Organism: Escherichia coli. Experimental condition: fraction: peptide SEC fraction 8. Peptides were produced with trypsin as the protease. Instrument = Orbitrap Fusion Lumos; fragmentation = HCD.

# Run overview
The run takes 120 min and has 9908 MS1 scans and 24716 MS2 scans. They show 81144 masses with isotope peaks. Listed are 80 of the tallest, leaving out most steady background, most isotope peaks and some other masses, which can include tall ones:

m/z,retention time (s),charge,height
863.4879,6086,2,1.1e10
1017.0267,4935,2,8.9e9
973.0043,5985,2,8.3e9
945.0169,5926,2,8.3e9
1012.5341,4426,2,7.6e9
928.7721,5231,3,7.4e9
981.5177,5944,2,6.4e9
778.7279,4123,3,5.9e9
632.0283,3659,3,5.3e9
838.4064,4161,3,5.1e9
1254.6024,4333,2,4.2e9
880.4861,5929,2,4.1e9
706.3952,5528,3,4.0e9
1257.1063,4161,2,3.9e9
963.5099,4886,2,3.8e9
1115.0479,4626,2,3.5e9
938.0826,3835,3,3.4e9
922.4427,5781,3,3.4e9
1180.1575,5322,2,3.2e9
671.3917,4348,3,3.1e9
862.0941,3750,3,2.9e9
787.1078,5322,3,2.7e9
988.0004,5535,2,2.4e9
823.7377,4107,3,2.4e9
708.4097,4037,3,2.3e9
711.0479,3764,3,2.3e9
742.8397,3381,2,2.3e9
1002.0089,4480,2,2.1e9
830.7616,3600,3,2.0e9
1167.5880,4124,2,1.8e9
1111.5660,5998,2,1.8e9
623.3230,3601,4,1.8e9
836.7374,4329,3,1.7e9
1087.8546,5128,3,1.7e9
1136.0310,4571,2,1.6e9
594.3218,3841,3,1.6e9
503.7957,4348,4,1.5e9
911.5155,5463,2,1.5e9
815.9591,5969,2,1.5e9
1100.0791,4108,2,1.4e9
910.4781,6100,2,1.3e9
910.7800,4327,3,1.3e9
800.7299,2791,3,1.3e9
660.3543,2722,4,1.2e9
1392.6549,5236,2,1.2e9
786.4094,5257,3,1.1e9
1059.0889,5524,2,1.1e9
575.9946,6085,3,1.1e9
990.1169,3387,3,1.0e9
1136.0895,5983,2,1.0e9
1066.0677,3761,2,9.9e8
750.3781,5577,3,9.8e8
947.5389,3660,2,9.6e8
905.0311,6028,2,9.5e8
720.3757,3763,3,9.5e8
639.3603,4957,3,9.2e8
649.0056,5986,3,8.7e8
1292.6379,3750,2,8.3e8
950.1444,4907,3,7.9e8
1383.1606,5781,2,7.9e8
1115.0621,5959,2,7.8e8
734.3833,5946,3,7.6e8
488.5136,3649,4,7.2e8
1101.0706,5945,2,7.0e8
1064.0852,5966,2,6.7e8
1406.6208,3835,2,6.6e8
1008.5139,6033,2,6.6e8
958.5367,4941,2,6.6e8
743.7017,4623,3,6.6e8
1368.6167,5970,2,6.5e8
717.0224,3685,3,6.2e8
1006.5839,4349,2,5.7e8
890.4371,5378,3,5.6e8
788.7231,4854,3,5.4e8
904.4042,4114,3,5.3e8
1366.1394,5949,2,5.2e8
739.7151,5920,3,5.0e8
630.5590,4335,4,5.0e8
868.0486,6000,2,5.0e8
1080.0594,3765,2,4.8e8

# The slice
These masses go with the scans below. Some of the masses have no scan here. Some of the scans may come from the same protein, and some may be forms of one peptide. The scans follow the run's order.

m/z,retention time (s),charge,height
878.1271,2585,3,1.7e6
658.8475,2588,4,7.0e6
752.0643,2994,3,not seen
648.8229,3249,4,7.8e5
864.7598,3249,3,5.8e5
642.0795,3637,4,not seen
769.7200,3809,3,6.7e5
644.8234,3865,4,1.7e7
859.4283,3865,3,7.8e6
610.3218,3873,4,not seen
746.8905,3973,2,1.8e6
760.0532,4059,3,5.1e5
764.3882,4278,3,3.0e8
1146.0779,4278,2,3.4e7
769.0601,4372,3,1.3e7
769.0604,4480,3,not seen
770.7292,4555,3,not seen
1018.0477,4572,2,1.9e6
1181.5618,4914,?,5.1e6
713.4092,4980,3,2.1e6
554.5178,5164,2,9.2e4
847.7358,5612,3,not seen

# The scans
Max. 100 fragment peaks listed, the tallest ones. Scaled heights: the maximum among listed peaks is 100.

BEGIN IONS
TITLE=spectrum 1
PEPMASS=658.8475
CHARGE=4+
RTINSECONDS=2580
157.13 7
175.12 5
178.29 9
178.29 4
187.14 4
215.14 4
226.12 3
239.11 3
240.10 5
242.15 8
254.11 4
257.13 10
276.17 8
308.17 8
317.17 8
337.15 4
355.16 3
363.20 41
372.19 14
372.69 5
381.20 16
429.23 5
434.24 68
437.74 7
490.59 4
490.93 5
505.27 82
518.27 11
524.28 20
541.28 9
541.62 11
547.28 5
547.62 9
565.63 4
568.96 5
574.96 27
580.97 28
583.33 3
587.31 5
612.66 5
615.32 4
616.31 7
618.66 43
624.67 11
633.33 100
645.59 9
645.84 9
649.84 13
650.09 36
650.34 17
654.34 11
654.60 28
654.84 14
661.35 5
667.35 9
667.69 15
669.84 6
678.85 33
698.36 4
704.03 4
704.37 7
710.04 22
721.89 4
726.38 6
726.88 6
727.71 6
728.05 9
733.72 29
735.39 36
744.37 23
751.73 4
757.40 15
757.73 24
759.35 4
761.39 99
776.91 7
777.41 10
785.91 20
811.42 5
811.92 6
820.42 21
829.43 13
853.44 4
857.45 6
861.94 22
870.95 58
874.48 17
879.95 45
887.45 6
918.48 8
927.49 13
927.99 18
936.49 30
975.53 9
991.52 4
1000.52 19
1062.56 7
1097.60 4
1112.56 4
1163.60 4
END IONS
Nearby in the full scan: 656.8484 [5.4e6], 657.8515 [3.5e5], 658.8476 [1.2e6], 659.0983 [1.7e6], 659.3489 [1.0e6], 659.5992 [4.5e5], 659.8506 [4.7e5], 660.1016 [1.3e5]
Peak labels: y1+ (175.12); y2+ (276.17); y3+ (363.20); y4+ (434.24); y5+ (505.27); y6+ (633.33); y6++ (317.17); y7+ (761.39); y7++ (381.20); y8+ (874.48); y8++ (437.74); y9+ (975.53); y10+ (1062.56); y11+ (1163.60); b7+ (759.35); b8+ (887.45); b11+ (1112.56); b13++ (678.85); b14++ (735.39); b14+++ (490.59); b15++ (785.91); b15+++ (524.28); b16++ (829.43); b17++ (879.95); b18++ (936.49); b18+++ (624.67); b19++ (1000.52); b19+++ (667.35); b20+++ (710.04); b21+++ (733.72); b22+++ (757.40); y6-H2O+ (615.32); y6-NH3+ (616.31); y6-H2O++ (308.17); y7-NH3+ (744.37); y7-H2O++ (372.19); y7-NH3++ (372.69); y8-NH3+ (857.45); y8-NH3++ (429.23); b3-H2O+ (355.16); b13-H2O++ (669.84); b14-H2O++ (726.38); b15-H2O++ (776.91); b16-H2O++ (820.42); b17-H2O++ (870.95); b18-H2O++ (927.49); b19-H2O++ (991.52); precursor-NH3++++ (654.60); IT-CO internal (187.14); IT internal (215.14); PGA internal (226.12); LQ internal (242.15); QQ internal (257.13); PGAPFI internal (583.33); b14+++ iso1 (490.93); precursor-NH3++++ iso1 (654.84); b19+++ iso1 (667.69); b14-H2O++ iso1 (726.88); b22+++ iso1 (757.73); b15-H2O++ iso1 (777.41); b18-H2O++ iso1 (927.99)
Hits:
* EDKPTTSKPGAPFITSTLQQAASTR | almost certain
Source protein: DNA topoisomerase 1 (topA, P06612)

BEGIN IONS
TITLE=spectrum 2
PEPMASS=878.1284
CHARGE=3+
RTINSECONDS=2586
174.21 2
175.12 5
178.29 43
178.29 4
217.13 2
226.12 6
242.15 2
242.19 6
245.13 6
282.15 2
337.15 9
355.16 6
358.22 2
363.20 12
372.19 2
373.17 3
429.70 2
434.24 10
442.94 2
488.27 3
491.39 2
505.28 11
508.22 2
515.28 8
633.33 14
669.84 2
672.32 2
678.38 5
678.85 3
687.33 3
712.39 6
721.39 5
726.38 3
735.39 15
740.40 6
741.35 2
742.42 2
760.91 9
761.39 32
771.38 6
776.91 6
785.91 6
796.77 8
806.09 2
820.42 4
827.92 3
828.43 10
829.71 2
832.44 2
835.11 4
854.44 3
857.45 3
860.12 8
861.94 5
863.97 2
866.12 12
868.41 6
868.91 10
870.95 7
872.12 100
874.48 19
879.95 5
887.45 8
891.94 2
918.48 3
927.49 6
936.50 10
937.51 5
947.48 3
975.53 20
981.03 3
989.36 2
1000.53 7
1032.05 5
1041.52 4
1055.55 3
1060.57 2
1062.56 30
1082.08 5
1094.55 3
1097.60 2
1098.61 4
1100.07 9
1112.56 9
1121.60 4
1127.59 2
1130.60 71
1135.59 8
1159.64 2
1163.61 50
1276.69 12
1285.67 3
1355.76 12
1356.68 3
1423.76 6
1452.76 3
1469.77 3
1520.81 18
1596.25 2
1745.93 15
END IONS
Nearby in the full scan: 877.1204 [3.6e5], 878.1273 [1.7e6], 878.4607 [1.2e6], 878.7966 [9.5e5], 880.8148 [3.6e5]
The same neutral mass as scan 1, in a different charge state and at about the same time. The peaks in common include scan 1's y4+, y5+, y6+, y7+, y8+, y9+, y10+ and y11+.
Peak labels: y1+ (175.12); y3+ (363.20); y4+ (434.24); y5+ (505.28); y6+ (633.33); y7+ (761.39); y8+ (874.48); y9+ (975.53); y9++ (488.27); y10+ (1062.56); y11+ (1163.61); y12+ (1276.69); y13+ (1423.76); y13++ (712.39); y14+ (1520.81); y14++ (760.91); y17+ (1745.93); y18++ (937.51); y19++ (981.03); y21++ (1082.08); y22++ (1130.60); y23+++ (796.77); y24+++ (835.11); b3+ (373.17); b6+ (672.32); b8+ (887.45); b10+ (1041.52); b11+ (1112.56); b13+ (1356.68); b13++ (678.85); b14+ (1469.77); b14++ (735.39); b15++ (785.91); b17++ (879.95); b18++ (936.50); b19++ (1000.53); b21++ (1100.07); b22++ (1135.59); y7-H2O++ (372.19); y8-NH3+ (857.45); y22-H2O++ (1121.60); b3-H2O+ (355.16); b7-H2O+ (741.35); b11-H2O+ (1094.55); b13-H2O++ (669.84); b14-H2O++ (726.38); b15-H2O++ (776.91); b16-H2O++ (820.42); b17-H2O++ (870.95); b18-H2O++ (927.49); b20-H2O++ (1055.55); precursor-H2O+++ (872.12); PF-CO internal (217.13); PGA internal (226.12); LQ internal (242.15); PF internal (245.13); PFI internal (358.22); PTTSK internal (515.28)
Hits:
* EDKPTTSKPGAPFITSTLQQAASTR | almost certain
Source protein: DNA topoisomerase 1 (topA, P06612)

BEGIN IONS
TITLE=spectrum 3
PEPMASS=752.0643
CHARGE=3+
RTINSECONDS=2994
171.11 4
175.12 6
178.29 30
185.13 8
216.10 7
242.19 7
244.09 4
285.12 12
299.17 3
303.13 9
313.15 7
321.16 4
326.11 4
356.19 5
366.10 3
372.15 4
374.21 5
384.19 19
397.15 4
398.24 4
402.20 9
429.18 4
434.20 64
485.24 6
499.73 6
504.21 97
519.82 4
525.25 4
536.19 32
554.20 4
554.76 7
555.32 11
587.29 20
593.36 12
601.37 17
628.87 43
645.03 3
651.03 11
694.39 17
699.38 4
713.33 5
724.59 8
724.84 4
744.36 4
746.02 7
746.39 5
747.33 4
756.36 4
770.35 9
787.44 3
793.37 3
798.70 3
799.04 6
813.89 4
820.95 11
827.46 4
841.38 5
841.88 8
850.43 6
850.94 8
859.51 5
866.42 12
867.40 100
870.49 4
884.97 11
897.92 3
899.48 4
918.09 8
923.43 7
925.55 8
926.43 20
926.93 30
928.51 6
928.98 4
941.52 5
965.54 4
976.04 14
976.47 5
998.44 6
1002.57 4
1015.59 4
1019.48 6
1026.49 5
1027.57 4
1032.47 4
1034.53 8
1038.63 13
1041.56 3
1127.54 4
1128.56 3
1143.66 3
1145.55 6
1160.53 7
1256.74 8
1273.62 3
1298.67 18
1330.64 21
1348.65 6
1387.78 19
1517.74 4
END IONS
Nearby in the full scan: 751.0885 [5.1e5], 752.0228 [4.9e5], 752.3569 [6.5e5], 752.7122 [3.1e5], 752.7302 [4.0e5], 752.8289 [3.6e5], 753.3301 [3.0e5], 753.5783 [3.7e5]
Peak labels: y1+ (175.12); y2+ (326.11); y3+ (397.15); y4+ (525.25); y6+ (713.33); y7+ (770.35); y8+ (867.40); y8++ (434.20); y9+ (998.44); y9++ (499.73); y17++ (928.98); b2+ (171.11); b4+ (299.17); b5+ (398.24); b10+ (925.55); b11+ (1038.63); b11++ (519.82); b12++ (593.36); b13+ (1256.74); b13++ (628.87); b14+ (1387.78); b14++ (694.39); precursor-NH3+++ (746.39); GSTK internal (374.21)
Hits:
* AVAGVANKTLIFAMPGSTKAC(+47.98)R | highly likely
Source protein: Molybdenum cofactor biosynthesis protein B (moaB, P0AF00)

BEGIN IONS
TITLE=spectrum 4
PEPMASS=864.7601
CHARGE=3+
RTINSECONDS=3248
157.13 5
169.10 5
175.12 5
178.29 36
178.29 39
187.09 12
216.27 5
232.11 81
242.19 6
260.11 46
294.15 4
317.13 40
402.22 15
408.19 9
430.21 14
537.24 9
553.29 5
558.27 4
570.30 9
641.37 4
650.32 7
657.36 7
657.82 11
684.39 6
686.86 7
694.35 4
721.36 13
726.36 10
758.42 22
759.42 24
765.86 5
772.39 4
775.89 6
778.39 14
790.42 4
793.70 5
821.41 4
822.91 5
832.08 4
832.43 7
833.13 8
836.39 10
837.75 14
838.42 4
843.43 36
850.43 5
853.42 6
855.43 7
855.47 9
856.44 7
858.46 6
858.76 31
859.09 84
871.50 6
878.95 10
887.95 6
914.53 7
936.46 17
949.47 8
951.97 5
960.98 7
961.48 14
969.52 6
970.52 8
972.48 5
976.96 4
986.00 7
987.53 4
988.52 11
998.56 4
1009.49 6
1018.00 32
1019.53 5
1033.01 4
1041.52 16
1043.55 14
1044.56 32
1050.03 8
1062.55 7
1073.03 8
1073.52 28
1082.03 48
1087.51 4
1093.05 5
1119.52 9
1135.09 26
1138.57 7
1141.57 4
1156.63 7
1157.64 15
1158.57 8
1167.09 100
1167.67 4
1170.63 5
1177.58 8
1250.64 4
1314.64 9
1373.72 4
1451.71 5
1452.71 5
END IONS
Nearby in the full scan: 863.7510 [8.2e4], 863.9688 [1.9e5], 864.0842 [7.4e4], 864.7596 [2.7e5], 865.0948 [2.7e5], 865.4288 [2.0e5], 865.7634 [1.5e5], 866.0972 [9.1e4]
Peak labels: y2+ (294.15); y3+ (408.19); y4+ (537.24); y5+ (650.32); y6+ (721.36); y7+ (836.39); y8+ (949.47); y9+ (1062.55); y10+ (1177.58); y11+ (1314.64); y11++ (657.82); y12+ (1451.71); y12++ (726.36); y13++ (775.89); y14++ (832.43); y16++ (960.98); y17++ (1018.00); y18++ (1082.03); y19++ (1138.57); y20++ (1167.09); y20+++ (778.39); b2+ (260.11); b3+ (317.13); b4+ (430.21); b5+ (558.27); b10+ (1141.57); b13++ (765.86); b15++ (878.95); b16++ (936.46); b19++ (1093.05); y6-CH4SO+ (657.36); y7-CH4SO+ (772.39); y9-CH4SO+ (998.56); y11-CH4SO+ (1250.64); y12-CH4SO++ (694.35); y15-NH3++ (887.95); y16-H2O++ (951.97); y17-CH4SO++ (986.00); y17-NH3++ (1009.49); y18-CH4SO++ (1050.03); y18-H2O++ (1073.03); y18-NH3++ (1073.52); y20-CH4SO++ (1135.09); y20-NH3++ (1158.57); a2+ (232.11); a4+ (402.22); precursor-CH4SO+++ (843.43); precursor-H2O+++ (858.76); precursor-NH3+++ (859.09); y16++ iso1 (961.48); y12+ iso1 (1452.71)
Hits:
* C(+57.02)VGIQNEQLVHHDIIDAIENM(+15.99)K | almost certain
Source protein: ATP-dependent 6-phosphofructokinase isozyme 1 (pfkA, P0A797)

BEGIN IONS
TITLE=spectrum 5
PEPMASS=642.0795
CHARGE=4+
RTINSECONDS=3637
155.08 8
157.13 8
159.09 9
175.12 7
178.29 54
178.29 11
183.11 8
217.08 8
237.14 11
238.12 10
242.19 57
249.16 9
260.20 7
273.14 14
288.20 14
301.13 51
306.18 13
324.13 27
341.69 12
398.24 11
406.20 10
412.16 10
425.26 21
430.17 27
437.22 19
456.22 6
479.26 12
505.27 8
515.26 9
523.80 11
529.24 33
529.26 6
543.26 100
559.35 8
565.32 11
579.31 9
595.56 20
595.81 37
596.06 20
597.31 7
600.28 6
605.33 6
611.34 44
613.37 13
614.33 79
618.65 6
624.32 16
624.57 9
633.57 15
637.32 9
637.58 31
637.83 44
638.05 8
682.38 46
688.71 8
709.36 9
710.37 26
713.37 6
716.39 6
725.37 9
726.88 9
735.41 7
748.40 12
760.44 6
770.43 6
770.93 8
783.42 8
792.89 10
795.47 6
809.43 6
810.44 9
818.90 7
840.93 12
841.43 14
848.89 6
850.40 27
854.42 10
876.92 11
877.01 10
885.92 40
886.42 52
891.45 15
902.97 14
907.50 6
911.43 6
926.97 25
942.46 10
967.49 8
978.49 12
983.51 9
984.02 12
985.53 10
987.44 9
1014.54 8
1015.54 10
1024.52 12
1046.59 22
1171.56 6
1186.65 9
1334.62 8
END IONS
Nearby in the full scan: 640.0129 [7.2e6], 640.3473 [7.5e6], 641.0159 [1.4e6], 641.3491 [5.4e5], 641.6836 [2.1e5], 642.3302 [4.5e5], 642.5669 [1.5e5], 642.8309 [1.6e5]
Peak labels: y1+ (175.12); y2+ (288.20); y3+ (425.26); y4+ (611.34); y4++ (306.18); y5+ (682.38); y5++ (341.69); y6+ (795.47); y6++ (398.24); y12++ (726.88); y13++ (783.42); y14++ (840.93); y15++ (891.45); y16++ (926.97); y17++ (983.51); y18+++ (710.37); y20++++ (595.56); y21++++ (624.32); b3+ (324.13); b4+ (437.22); b5+ (600.28); b6+ (713.37); b15++ (850.40); b16++ (885.92); b17++ (942.46); b16-H2O++ (876.92); precursor-H2O++++ (637.58); precursor-NH3++++ (637.83); DHIY internal (529.24); imm. W (159.09); y20++++ iso1 (595.81); y20++++ iso2 (596.06); y21++++ iso1 (624.57); y14++ iso1 (841.43); b16++ iso1 (886.42); y17++ iso1 (984.02)
Hits:
* ADHIYLATDLDREGEAIAWHLR | almost certain
Source protein: DNA topoisomerase 1 (topA, P06612)

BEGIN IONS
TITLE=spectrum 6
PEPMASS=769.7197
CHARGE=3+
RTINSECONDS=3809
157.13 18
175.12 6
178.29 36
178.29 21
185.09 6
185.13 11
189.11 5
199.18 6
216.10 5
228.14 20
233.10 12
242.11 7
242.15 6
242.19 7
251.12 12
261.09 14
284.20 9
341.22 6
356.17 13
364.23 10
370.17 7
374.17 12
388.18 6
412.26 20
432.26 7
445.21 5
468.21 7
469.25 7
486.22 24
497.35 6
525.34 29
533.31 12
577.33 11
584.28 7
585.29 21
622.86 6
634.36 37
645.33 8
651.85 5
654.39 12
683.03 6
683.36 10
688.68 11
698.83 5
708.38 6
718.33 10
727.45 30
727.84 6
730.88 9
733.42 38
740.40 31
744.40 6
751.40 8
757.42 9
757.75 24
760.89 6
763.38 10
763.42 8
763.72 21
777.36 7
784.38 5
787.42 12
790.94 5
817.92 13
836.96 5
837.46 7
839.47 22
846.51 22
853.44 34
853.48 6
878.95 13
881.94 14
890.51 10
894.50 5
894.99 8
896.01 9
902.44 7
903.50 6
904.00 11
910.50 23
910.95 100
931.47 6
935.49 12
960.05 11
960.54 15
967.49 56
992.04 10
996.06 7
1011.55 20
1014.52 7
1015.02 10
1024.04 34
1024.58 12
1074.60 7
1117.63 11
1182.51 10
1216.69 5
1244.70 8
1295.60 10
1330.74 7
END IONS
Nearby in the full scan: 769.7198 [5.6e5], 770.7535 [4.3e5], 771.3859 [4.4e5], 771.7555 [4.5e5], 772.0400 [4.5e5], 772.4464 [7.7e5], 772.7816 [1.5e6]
Peak labels: y1+ (175.12); y6+ (727.45); y6++ (364.23); y7+ (890.51); y10+ (1244.70); y10++ (622.86); y12++ (744.40); y13++ (817.92); y14++ (853.44); y15++ (910.95); y16++ (967.49); y16+++ (645.33); y17++ (1024.04); y17+++ (683.03); b2+ (261.09); b3+ (374.17); y15-CH4SO++ (878.95); y15-NH3++ (902.44); y16-CH4SO++ (935.49); y17-CH4SO++ (992.04); y17-H2O++ (1015.02); b3-H2O+ (356.17); b4-H2O+ (469.25); b5-H2O+ (584.28); a2+ (233.10); precursor-H2O+++ (763.72); y17+++ iso1 (683.36)
Hits:
* EMLLDAM(+15.99)ENPEKYPQLTIR | almost certain
Source protein: Formate acetyltransferase 1 (pflB, P09373)

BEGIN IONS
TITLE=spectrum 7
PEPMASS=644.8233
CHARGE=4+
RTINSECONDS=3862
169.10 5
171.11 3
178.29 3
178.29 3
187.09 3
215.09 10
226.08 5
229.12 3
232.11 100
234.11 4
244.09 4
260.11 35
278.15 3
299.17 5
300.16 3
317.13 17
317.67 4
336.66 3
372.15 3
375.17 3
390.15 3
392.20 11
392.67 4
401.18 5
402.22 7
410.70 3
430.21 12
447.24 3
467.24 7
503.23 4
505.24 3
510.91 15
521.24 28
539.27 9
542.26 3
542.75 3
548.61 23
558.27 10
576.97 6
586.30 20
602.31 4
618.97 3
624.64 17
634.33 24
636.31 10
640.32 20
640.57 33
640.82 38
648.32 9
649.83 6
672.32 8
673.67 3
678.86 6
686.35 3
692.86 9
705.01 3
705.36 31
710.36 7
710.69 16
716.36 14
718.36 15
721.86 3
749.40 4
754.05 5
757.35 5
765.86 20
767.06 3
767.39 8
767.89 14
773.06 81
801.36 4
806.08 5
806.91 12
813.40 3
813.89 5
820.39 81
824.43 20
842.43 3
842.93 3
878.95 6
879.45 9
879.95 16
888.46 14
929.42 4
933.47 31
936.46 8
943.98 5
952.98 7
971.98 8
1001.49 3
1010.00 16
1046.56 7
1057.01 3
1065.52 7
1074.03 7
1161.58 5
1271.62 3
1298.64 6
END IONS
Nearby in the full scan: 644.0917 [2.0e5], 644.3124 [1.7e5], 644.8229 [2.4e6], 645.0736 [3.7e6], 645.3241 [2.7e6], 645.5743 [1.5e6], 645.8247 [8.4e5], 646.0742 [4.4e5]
Compared with scan 4, the neutral mass is about 15.99 Da lighter. Shared peaks include that scan's b2+, b3+, b4+, b5+, b13++, b15++ and b16++. Moved by the same mass: that scan's y2+ to 278.15, y3+ to 392.20, y4+ to 521.24, y5+ to 634.33, y6+ to 705.36.
Peak labels: y2+ (278.15); y3+ (392.20); y4+ (521.24); y5+ (634.33); y5++ (317.67); y6+ (705.36); y7+ (820.39); y7++ (410.70); y8+ (933.47); y8++ (467.24); y9+ (1046.56); y10+ (1161.58); y11+ (1298.64); y11++ (649.83); y12++ (718.36); y13++ (767.89); y14++ (824.43); y15++ (888.46); y16++ (952.98); y17++ (1010.00); y17+++ (673.67); y18++ (1074.03); y18+++ (716.36); y19+++ (754.05); y20+++ (773.06); y21+++ (806.08); b2+ (260.11); b3+ (317.13); b4+ (430.21); b5+ (558.27); b6+ (672.32); b7+ (801.36); b8+ (929.42); b13++ (765.86); b13+++ (510.91); b14+++ (548.61); b15++ (878.95); b15+++ (586.30); b16++ (936.46); b16+++ (624.64); b17++ (971.98); b17+++ (648.32); y3-NH3+ (375.17); y4-H2O+ (503.23); y11-H2O++ (640.82); y15-H2O++ (879.45); y15-NH3++ (879.95); y16-H2O++ (943.98); y17-NH3++ (1001.49); y18-NH3++ (1065.52); b13-NH3++ (757.35); b14-H2O++ (813.40); b14-NH3++ (813.89); a2+ (232.11); a4+ (402.22); precursor-H2O++++ (640.32); precursor-NH3++++ (640.57); GI internal (171.11); NE-H2O internal (226.08); DI internal (229.12); NE internal (244.09); GIQ internal (299.17); IDA internal (300.16); QNE internal (372.15); HHD internal (390.15)
Hits:
* C(+57.02)VGIQNEQLVHHDIIDAIENMK | almost certain
Source protein: ATP-dependent 6-phosphofructokinase isozyme 1 (pfkA, P0A797)

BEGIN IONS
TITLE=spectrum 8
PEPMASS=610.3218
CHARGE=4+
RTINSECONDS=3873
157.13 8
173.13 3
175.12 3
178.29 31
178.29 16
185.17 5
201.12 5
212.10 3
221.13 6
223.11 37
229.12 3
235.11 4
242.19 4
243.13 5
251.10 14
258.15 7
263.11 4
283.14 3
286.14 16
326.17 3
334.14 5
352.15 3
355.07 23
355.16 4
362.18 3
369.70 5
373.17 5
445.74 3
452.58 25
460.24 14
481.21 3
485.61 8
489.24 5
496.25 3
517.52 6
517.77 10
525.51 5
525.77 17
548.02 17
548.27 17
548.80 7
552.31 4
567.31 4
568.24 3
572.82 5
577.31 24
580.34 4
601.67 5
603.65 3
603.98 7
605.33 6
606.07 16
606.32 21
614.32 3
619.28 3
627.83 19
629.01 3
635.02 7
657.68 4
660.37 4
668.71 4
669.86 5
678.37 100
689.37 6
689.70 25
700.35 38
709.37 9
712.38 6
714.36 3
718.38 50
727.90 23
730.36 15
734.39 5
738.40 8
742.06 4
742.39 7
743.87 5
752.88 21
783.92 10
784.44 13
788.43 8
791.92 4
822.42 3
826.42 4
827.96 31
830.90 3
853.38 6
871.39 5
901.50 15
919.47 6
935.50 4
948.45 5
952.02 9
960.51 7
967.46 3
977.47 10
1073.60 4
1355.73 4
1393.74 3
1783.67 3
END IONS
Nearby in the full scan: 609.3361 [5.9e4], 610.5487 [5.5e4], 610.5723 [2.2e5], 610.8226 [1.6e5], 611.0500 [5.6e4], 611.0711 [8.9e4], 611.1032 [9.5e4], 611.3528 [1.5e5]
Peak labels: no assignments
Hits: unassigned

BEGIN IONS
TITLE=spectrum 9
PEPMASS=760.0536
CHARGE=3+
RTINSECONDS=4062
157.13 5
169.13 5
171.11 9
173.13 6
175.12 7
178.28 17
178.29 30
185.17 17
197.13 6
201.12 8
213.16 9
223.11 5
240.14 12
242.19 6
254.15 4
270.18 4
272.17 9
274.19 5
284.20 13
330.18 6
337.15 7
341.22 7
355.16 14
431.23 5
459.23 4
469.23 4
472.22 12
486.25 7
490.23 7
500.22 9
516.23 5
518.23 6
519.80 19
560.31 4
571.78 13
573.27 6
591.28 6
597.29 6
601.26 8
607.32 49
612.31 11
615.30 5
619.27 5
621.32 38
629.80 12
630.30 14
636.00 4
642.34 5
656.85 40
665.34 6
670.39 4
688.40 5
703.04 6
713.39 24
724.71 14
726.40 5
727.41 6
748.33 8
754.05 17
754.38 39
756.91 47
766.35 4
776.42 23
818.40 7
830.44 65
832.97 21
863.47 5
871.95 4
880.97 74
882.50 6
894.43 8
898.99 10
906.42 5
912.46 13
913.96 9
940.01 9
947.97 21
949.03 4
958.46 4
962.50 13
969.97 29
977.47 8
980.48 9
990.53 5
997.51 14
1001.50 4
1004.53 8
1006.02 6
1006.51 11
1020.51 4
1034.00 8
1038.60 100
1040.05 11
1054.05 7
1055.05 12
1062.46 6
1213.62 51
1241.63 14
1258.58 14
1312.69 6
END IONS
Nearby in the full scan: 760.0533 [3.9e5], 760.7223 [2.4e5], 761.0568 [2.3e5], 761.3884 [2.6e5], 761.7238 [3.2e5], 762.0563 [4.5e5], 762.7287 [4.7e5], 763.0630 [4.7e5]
Peak labels: y1+ (175.12); y2+ (274.19); y7+ (818.40); y11+ (1213.62); y11++ (607.32); y12+ (1312.69); y12++ (656.85); y13++ (713.39); y14++ (756.91); y15++ (830.44); y16++ (880.97); y17++ (962.50); y18++ (1006.02); b4+ (355.16); b5+ (518.23); b6+ (619.27); b7+ (766.35); y18-NH3++ (997.51); y19-NH3++ (1054.05); b4-H2O+ (337.15); b5-H2O+ (500.22); b6-H2O+ (601.26); b7-H2O+ (748.33); b17-H2O++ (871.95); a3+ (240.14); a5+ (490.23); a6+ (591.28); precursor-H2O+++ (754.05); precursor-NH3+++ (754.38); VP-CO internal (169.13); GI internal (171.11); IS-CO internal (173.13); IV-CO internal (185.17); VP internal (197.13); IS internal (201.12); IV internal (213.16); y18++ iso1 (1006.51)
Hits:
* D(-18.01)GISYTFSIVPNALGKDDEVR | more likely than not
* DGIS(-18.01)YTFSIVPNALGKDDEVR | less likely
These differ only in where the modification sits.
Source protein: Formate acetyltransferase 1 (pflB, P09373)

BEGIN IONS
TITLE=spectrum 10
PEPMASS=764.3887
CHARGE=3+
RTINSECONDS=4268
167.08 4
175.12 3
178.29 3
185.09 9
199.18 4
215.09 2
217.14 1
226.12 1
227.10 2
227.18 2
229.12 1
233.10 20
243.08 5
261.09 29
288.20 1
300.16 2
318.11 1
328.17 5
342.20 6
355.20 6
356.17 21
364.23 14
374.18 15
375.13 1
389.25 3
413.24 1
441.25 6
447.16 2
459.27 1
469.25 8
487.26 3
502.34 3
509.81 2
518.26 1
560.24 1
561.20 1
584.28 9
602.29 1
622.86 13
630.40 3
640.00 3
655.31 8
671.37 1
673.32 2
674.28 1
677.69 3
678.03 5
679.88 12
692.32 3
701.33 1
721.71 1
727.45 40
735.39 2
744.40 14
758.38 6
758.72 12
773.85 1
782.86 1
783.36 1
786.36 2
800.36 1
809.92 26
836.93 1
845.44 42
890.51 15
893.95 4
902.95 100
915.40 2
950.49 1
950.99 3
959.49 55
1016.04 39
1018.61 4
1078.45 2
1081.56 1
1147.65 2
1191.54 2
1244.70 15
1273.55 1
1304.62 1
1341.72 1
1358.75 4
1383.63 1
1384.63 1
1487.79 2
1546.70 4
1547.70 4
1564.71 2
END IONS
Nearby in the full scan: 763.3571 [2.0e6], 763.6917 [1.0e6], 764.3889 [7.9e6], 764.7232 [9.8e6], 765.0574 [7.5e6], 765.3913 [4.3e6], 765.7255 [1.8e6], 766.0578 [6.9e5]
Compared with scan 6, the neutral mass is about 15.99 Da lighter. Recurring here: that scan's b3+, y1+, y6+, y6++, y7+, y10+, y10++ and y12++. Moved by the same mass, divided by the ion's charge: scan 6's y13++ to 809.92, y14++ to 845.44, y15++ to 902.95, y16++ to 959.49, y16+++ to 640.00.
Peak labels: y1+ (175.12); y2+ (288.20); y3+ (389.25); y4+ (502.34); y5+ (630.40); y6+ (727.45); y6++ (364.23); y7+ (890.51); y8+ (1018.61); y8++ (509.81); y9+ (1147.65); y10+ (1244.70); y10++ (622.86); y11+ (1358.75); y11++ (679.88); y12+ (1487.79); y12++ (744.40); y13++ (809.92); y14++ (845.44); y15++ (902.95); y16++ (959.49); y16+++ (640.00); y17++ (1016.04); y17+++ (677.69); y18++ (1081.56); b2+ (261.09); b3+ (374.18); b4+ (487.26); b5+ (602.29); b6+ (673.32); b11+ (1273.55); b12++ (701.33); b13+ (1564.71); b13++ (782.86); y11-NH3+ (1341.72); y11-NH3++ (671.37); y12-H2O++ (735.39); y14-NH3++ (836.93); y15-H2O++ (893.95); y16-H2O++ (950.49); y16-NH3++ (950.99); b2-H2O+ (243.08); b3-H2O+ (356.17); b4-H2O+ (469.25); b5-H2O+ (584.28); b6-H2O+ (655.31); b7-H2O+ (786.36); b8-H2O+ (915.40); b12-H2O+ (1383.63); b12-H2O++ (692.32); b13-H2O+ (1546.70); b13-H2O++ (773.85); a2+ (233.10); a4+ (459.27); precursor-H2O+++ (758.38); precursor-NH3+++ (758.72); LL-CO internal (199.18); PQ internal (226.12); PE internal (227.10); LL internal (227.18); LD internal (229.12); LDA internal (300.16); DAM internal (318.11); LLD internal (342.20); PEK internal (355.20); MEN internal (375.13); LLDA internal (413.24); DAME internal (447.16); PEKY internal (518.26); y17+++ iso1 (678.03); b13++ iso1 (783.36); b12-H2O+ iso1 (1384.63); b13-H2O+ iso1 (1547.70)
Hits:
* EMLLDAMENPEKYPQLTIR | almost certain
Source protein: Formate acetyltransferase 1 (pflB, P09373)

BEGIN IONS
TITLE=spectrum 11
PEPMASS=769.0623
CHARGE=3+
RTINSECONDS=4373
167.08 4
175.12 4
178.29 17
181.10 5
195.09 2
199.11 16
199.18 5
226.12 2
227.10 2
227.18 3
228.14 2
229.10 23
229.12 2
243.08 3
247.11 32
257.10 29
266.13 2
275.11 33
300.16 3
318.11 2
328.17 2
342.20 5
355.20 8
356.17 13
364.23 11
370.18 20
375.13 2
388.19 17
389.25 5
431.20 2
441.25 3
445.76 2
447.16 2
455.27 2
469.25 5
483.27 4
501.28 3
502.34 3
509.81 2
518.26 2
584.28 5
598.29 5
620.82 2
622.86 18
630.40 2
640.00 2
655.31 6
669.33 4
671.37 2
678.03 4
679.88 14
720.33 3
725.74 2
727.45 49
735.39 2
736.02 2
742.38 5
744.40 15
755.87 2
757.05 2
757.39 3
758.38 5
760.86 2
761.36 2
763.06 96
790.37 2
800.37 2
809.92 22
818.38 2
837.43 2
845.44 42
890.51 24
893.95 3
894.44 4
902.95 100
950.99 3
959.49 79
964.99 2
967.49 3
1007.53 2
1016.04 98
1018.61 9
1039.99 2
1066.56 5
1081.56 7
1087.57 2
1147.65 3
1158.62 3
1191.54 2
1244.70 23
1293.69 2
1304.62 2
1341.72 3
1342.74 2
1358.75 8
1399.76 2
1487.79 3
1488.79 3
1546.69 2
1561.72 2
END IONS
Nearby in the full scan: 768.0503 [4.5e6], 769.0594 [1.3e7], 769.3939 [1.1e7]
Relative to scan 10, this peptide measures about 14.02 Da heavier. Recurring here: scan 10's y12++, y13++, y14++, y15++, y16++, y16+++, y17++ and y18++. Moved by the same mass: that scan's b2+ to 275.11, b3+ to 388.19, b4+ to 501.28.
Peak labels: y1+ (175.12); y3+ (389.25); y4+ (502.34); y5+ (630.40); y6+ (727.45); y6++ (364.23); y7+ (890.51); y7++ (445.76); y8+ (1018.61); y8++ (509.81); y9+ (1147.65); y10+ (1244.70); y10++ (622.86); y11+ (1358.75); y11++ (679.88); y12+ (1487.79); y12++ (744.40); y13++ (809.92); y14++ (845.44); y15++ (902.95); y16++ (959.49); y16+++ (640.00); y17++ (1016.04); y18++ (1081.56); b2+ (275.11); b3+ (388.19); b4+ (501.28); b7+ (818.38); y11-NH3+ (1341.72); y11-NH3++ (671.37); y12-H2O++ (735.39); y15-H2O++ (893.95); y15-NH3++ (894.44); y16-NH3++ (950.99); y17-NH3++ (1007.53); b2-H2O+ (257.10); b3-H2O+ (370.18); b4-H2O+ (483.27); b5-H2O+ (598.29); b6-H2O+ (669.33); b7-H2O+ (800.37); a2+ (247.11); precursor-H2O+++ (763.06); PE-CO internal (199.11); LL-CO internal (199.18); PQ internal (226.12); PE internal (227.10); LL internal (227.18); LD internal (229.12); LDA internal (300.16); DAM internal (318.11); LLD internal (342.20); PEK internal (355.20); MEN internal (375.13); LDAM internal (431.20); DAME internal (447.16); PEKY internal (518.26); y12+ iso1 (1488.79)
Hits:
* E(+14.02)MLLDAMENPEKYPQLTIR | highly likely
Source protein: Formate acetyltransferase 1 (pflB, P09373)

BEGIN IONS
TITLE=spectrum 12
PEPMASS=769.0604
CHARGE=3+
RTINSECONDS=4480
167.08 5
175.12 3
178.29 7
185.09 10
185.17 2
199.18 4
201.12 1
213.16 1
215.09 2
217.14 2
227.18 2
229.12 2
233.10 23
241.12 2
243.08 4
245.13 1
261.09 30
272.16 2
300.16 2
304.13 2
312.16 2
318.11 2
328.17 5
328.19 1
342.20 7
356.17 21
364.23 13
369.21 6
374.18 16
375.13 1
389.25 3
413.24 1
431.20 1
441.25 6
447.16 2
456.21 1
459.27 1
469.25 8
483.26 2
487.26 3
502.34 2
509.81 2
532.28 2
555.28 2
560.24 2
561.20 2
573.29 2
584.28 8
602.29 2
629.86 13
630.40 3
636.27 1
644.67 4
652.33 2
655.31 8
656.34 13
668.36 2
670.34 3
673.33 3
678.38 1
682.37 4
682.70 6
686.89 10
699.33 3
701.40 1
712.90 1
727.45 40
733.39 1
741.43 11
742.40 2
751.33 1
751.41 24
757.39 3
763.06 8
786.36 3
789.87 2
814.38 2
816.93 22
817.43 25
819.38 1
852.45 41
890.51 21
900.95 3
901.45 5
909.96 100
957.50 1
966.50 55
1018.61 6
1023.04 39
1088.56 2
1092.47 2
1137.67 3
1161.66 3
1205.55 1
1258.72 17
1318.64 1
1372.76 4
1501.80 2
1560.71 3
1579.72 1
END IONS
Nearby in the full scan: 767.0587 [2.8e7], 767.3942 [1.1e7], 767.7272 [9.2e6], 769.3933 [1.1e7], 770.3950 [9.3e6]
Same precursor as scan 11, but 2 min later. A modification may sit on another residue here, which would move the fragments between the two sites. The peaks in common include scan 11's y3+, y4+, y5+, y6+, y6++, y7+, y8+ and y8++.
Peak labels: y1+ (175.12); y3+ (389.25); y4+ (502.34); y5+ (630.40); y6+ (727.45); y6++ (364.23); y7+ (890.51); y8+ (1018.61); y8++ (509.81); y9+ (1161.66); y10+ (1258.72); y10++ (629.86); y11+ (1372.76); y11++ (686.89); y12+ (1501.80); y12++ (751.41); y13++ (816.93); y14++ (852.45); y15++ (909.96); y16++ (966.50); y16+++ (644.67); y17++ (1023.04); y17+++ (682.37); y18++ (1088.56); b2+ (261.09); b3+ (374.18); b4+ (487.26); b5+ (602.29); b6+ (673.33); b13++ (789.87); y11-NH3++ (678.38); y12-H2O++ (742.40); y15-H2O++ (900.95); y15-NH3++ (901.45); y16-H2O++ (957.50); b2-H2O+ (243.08); b3-H2O+ (356.17); b4-H2O+ (469.25); b5-H2O+ (584.28); b6-H2O+ (655.31); b7-H2O+ (786.36); b12-H2O++ (699.33); b13-H2O+ (1560.71); a2+ (233.10); a4+ (459.27); precursor-H2O+++ (763.06); LL-CO internal (199.18); LD-CO internal (201.12); ML-CO internal (217.14); LL internal (227.18); LD internal (229.12); PE(+14.02) internal (241.12); ML internal (245.13); E(+14.02)K internal (272.16); LDA internal (300.16); DAM internal (318.11); LLD internal (342.20); PE(+14.02)K internal (369.21); MEN internal (375.13); LLDA internal (413.24); LDAM internal (431.20); DAME internal (447.16); NPE(+14.02)K internal (483.26); PE(+14.02)KY internal (532.28); PE(+14.02)KYPQ internal (757.39); y17+++ iso1 (682.70); y13++ iso1 (817.43)
Hits:
* EMLLDAMENPE(+14.02)KYPQLTIR | highly likely
Source protein: Formate acetyltransferase 1 (pflB, P09373)

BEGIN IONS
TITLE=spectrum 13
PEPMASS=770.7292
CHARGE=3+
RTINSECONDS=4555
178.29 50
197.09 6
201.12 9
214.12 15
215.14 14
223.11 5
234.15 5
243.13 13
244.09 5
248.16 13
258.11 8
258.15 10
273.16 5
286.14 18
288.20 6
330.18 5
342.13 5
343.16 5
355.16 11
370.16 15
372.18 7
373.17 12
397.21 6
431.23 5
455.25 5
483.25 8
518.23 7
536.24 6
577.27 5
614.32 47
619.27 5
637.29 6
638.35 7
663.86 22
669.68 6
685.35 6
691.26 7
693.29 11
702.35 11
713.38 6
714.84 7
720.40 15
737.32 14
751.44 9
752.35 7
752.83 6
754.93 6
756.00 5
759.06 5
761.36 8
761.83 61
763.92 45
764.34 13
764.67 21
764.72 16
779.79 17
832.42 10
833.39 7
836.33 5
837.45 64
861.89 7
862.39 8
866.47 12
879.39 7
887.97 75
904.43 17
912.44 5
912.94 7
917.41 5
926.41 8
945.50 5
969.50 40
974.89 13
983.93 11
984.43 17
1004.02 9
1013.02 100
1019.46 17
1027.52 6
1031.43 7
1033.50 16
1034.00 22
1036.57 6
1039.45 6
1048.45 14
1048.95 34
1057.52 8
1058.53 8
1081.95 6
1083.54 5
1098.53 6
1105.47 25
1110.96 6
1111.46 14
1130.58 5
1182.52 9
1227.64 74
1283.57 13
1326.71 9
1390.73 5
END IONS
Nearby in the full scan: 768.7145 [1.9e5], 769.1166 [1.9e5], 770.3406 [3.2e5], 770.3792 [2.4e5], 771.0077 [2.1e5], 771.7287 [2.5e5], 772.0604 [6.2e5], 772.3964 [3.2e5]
Peak labels: y7+ (832.42); y8+ (945.50); y10+ (1130.58); y11+ (1227.64); y11++ (614.32); y12+ (1326.71); y12++ (663.86); y13++ (720.40); y14++ (763.92); y15++ (837.45); y16++ (887.97); y17++ (969.50); y18++ (1013.02); y19+++ (713.38); b3+ (286.14); b4+ (373.17); b5+ (536.24); b6+ (637.29); b10+ (1083.54); y18-H2O++ (1004.02); b4-H2O+ (355.16); b5-H2O+ (518.23); b6-H2O+ (619.27); a3+ (258.15); precursor-H2O+++ (764.72); IS internal (201.12); E(+14.02)V-CO internal (215.14); E(+14.02)V internal (243.13)
Hits:
* DGISYTFSIVPNALGKDDE(+14.02)VR | less likely
* DGISYTFSIVPNALGKD(+14.02)DEVR | less likely
* DGISYTFSIVPNALGKDD(+14.02)EVR | less likely
* DGISYTFSIVPNALGKDDEVR(+14.02) | less likely
These differ only in where the modification sits.
Source protein: Formate acetyltransferase 1 (pflB, P09373)

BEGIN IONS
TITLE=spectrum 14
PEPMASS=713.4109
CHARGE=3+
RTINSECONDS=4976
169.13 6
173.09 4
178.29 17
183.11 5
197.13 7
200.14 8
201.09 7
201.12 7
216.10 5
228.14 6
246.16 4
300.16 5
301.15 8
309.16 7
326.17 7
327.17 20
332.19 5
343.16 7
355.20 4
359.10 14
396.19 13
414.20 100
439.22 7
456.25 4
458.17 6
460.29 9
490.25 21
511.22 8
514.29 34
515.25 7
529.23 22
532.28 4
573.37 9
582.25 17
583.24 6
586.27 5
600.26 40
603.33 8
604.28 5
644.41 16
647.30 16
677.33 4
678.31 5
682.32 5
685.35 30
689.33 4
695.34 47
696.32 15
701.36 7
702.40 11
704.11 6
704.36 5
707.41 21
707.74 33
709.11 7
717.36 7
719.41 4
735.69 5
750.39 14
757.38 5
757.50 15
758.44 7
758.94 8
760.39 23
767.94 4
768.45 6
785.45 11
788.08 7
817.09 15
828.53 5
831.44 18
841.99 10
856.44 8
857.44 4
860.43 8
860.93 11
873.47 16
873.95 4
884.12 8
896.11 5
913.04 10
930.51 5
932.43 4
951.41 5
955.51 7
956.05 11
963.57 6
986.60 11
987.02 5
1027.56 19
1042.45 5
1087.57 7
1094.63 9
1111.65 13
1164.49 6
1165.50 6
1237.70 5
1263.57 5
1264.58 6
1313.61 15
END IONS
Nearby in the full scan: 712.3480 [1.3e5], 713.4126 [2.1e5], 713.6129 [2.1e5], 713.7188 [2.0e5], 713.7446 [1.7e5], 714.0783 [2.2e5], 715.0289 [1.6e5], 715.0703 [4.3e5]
Peak labels: y2+ (246.16); y4+ (490.25); y5+ (603.33); y6+ (702.40); y7+ (831.44); y8+ (930.51); y9+ (1027.56); y9++ (514.29); y11+ (1237.70); y14++ (785.45); y15++ (841.99); y17++ (956.05); b2+ (228.14); b3+ (343.16); b4+ (456.25); b10+ (1111.65); b14++ (768.45); y9-CH4SO+ (963.57); b4-NH3+ (439.22); b10-NH3+ (1094.63); a2+ (200.14); precursor-H2O+++ (707.41); precursor-NH3+++ (707.74); PVE internal (326.17)
Hits:
* QVDILGKFPLPVEVIPM(+15.99)AR | almost certain
Source protein: Ribose-5-phosphate isomerase A (rpiA, P0A7Z2)

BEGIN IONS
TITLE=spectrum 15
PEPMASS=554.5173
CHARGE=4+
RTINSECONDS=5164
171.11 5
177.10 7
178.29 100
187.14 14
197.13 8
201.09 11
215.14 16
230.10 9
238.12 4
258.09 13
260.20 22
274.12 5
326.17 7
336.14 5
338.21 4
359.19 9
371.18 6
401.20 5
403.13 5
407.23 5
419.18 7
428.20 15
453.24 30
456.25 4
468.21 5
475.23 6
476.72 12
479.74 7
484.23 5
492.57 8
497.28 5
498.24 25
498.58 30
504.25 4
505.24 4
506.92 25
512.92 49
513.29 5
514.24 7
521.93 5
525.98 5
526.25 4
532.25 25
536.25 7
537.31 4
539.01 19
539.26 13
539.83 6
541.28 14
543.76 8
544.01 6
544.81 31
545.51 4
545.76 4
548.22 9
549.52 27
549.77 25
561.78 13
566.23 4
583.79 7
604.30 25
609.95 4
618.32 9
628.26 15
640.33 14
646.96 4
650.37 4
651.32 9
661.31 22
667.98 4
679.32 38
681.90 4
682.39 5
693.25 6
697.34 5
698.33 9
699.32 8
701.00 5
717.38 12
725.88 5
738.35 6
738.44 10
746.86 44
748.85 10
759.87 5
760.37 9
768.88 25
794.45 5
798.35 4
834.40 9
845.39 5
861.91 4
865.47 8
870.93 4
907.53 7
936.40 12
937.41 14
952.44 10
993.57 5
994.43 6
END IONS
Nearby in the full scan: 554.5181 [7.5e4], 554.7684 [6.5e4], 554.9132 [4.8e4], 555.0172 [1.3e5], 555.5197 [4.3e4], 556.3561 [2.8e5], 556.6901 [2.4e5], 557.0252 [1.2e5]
Peak labels: y2+ (260.20); y5+ (628.26); y6++ (371.18); y11++ (583.79); y12++ (640.33); y14++ (768.88); y16++ (870.93); y19++++ (526.25); b2+ (215.14); b4+ (475.23); b5+ (532.25); b6+ (679.32); b8+ (936.40); y14-H2O++ (759.87); y16-H2O++ (861.91); b2-H2O+ (197.13); b3-H2O+ (326.17); b5-H2O+ (514.24); b6-H2O+ (661.31); a2+ (187.14); a5+ (504.25); a6+ (651.32); MGF internal (336.14); PC(+57.02)IG internal (428.20); PC(+57.02)IGL internal (541.28); y14-H2O++ iso1 (760.37)
Hits:
* LTEMGFPC(+57.02)IGLPGTIDNDIK, carrying an aluminium ion in place of three protons (+23.958 Da) at an undetermined site | about even
Source protein: ATP-dependent 6-phosphofructokinase isozyme 1 (pfkA, P0A797), if the peptide is right

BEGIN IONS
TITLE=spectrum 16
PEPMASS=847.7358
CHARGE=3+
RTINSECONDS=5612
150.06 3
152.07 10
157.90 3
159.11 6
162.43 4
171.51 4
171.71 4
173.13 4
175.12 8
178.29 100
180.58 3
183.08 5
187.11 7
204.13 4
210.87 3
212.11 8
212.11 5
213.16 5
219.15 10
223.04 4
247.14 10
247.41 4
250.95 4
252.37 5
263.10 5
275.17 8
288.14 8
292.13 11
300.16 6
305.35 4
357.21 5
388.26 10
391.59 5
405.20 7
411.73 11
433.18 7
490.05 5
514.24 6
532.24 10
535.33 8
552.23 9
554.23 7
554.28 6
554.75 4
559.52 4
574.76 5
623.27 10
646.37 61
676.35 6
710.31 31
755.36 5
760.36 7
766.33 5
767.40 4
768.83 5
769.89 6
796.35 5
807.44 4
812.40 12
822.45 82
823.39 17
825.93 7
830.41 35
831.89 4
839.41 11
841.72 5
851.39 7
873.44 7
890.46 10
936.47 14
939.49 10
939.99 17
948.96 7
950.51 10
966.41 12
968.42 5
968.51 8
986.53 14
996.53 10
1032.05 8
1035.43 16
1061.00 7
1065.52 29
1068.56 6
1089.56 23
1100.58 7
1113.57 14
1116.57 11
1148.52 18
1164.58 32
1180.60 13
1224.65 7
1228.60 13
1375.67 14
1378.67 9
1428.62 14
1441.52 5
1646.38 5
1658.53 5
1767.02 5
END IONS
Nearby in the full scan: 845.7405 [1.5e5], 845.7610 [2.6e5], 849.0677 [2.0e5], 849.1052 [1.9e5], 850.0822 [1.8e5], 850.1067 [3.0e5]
Peak labels: y2+ (275.17); y3+ (388.26); y4+ (535.33); y6+ (822.45); y6++ (411.73); y7+ (950.51); y8+ (1113.57); y9+ (1228.60); y10+ (1375.67); y17++ (1061.00); b2+ (247.14); b7+ (766.33); b9+ (966.41); b13+ (1428.62); b10-H2O+ (1035.43); b11-H2O+ (1148.52); a2+ (219.15); precursor-H2O+++ (841.72); FDYQ internal (554.23); PW(+3.99)FIQ internal (676.35)
Hits:
* VFSSTEDAESIFDYQPW(+3.99)FIQK | highly likely
Source protein: Ribosome maturation factor RimM (rimM, P0A7X8)

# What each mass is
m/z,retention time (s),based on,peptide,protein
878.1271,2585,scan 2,EDKPTTSKPGAPFITSTLQQAASTR,topA
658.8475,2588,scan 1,EDKPTTSKPGAPFITSTLQQAASTR,topA
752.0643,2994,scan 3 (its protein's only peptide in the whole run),AVAGVANKTLIFAMPGSTKAC(+47.98)R,moaB (rests on one peptide)
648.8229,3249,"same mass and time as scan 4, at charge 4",C(+57.02)VGIQNEQLVHHDIIDAIENM(+15.99)K,pfkA
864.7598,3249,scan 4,C(+57.02)VGIQNEQLVHHDIIDAIENM(+15.99)K,pfkA
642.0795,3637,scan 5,ADHIYLATDLDREGEAIAWHLR,topA
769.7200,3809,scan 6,EMLLDAM(+15.99)ENPEKYPQLTIR,pflB
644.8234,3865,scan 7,C(+57.02)VGIQNEQLVHHDIIDAIENMK,pfkA
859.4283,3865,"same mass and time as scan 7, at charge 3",C(+57.02)VGIQNEQLVHHDIIDAIENMK,pfkA
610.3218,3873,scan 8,not assigned,-
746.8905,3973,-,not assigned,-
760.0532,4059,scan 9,D(-18.01)GISYTFSIVPNALGKDDEVR (site uncertain),pflB
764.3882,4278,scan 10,EMLLDAMENPEKYPQLTIR,pflB
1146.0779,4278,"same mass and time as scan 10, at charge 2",EMLLDAMENPEKYPQLTIR,pflB
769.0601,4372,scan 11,E(+14.02)MLLDAMENPEKYPQLTIR,pflB
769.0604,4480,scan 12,EMLLDAMENPE(+14.02)KYPQLTIR,pflB
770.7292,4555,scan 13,DGISYTFSIVPNALGKDDE(+14.02)VR (site uncertain),pflB
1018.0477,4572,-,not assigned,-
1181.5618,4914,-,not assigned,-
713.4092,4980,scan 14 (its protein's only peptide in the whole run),QVDILGKFPLPVEVIPM(+15.99)AR,rpiA (rests on one peptide)
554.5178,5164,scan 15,LTEMGFPC(+57.02)IGLPGTIDNDIK with an aluminium ion in place of three protons (+23.958 Da); the site is not settled (only a guess),"pfkA, if the peptide is right"
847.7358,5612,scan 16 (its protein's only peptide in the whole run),VFSSTEDAESIFDYQPW(+3.99)FIQK,rimM (rests on one peptide)

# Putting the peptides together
- Scans 1, 2 and 5: 2 peptides of DNA topoisomerase 1 (topA, P06612). These scans cover residues 103-124 and 272-296 of its 865 residues.
- Scans 6, 9, 10, 11, 12 and 13: 2 peptides of Formate acetyltransferase 1 (pflB, P09373). These scans cover residues 662-682 and 714-732 of its 760 residues.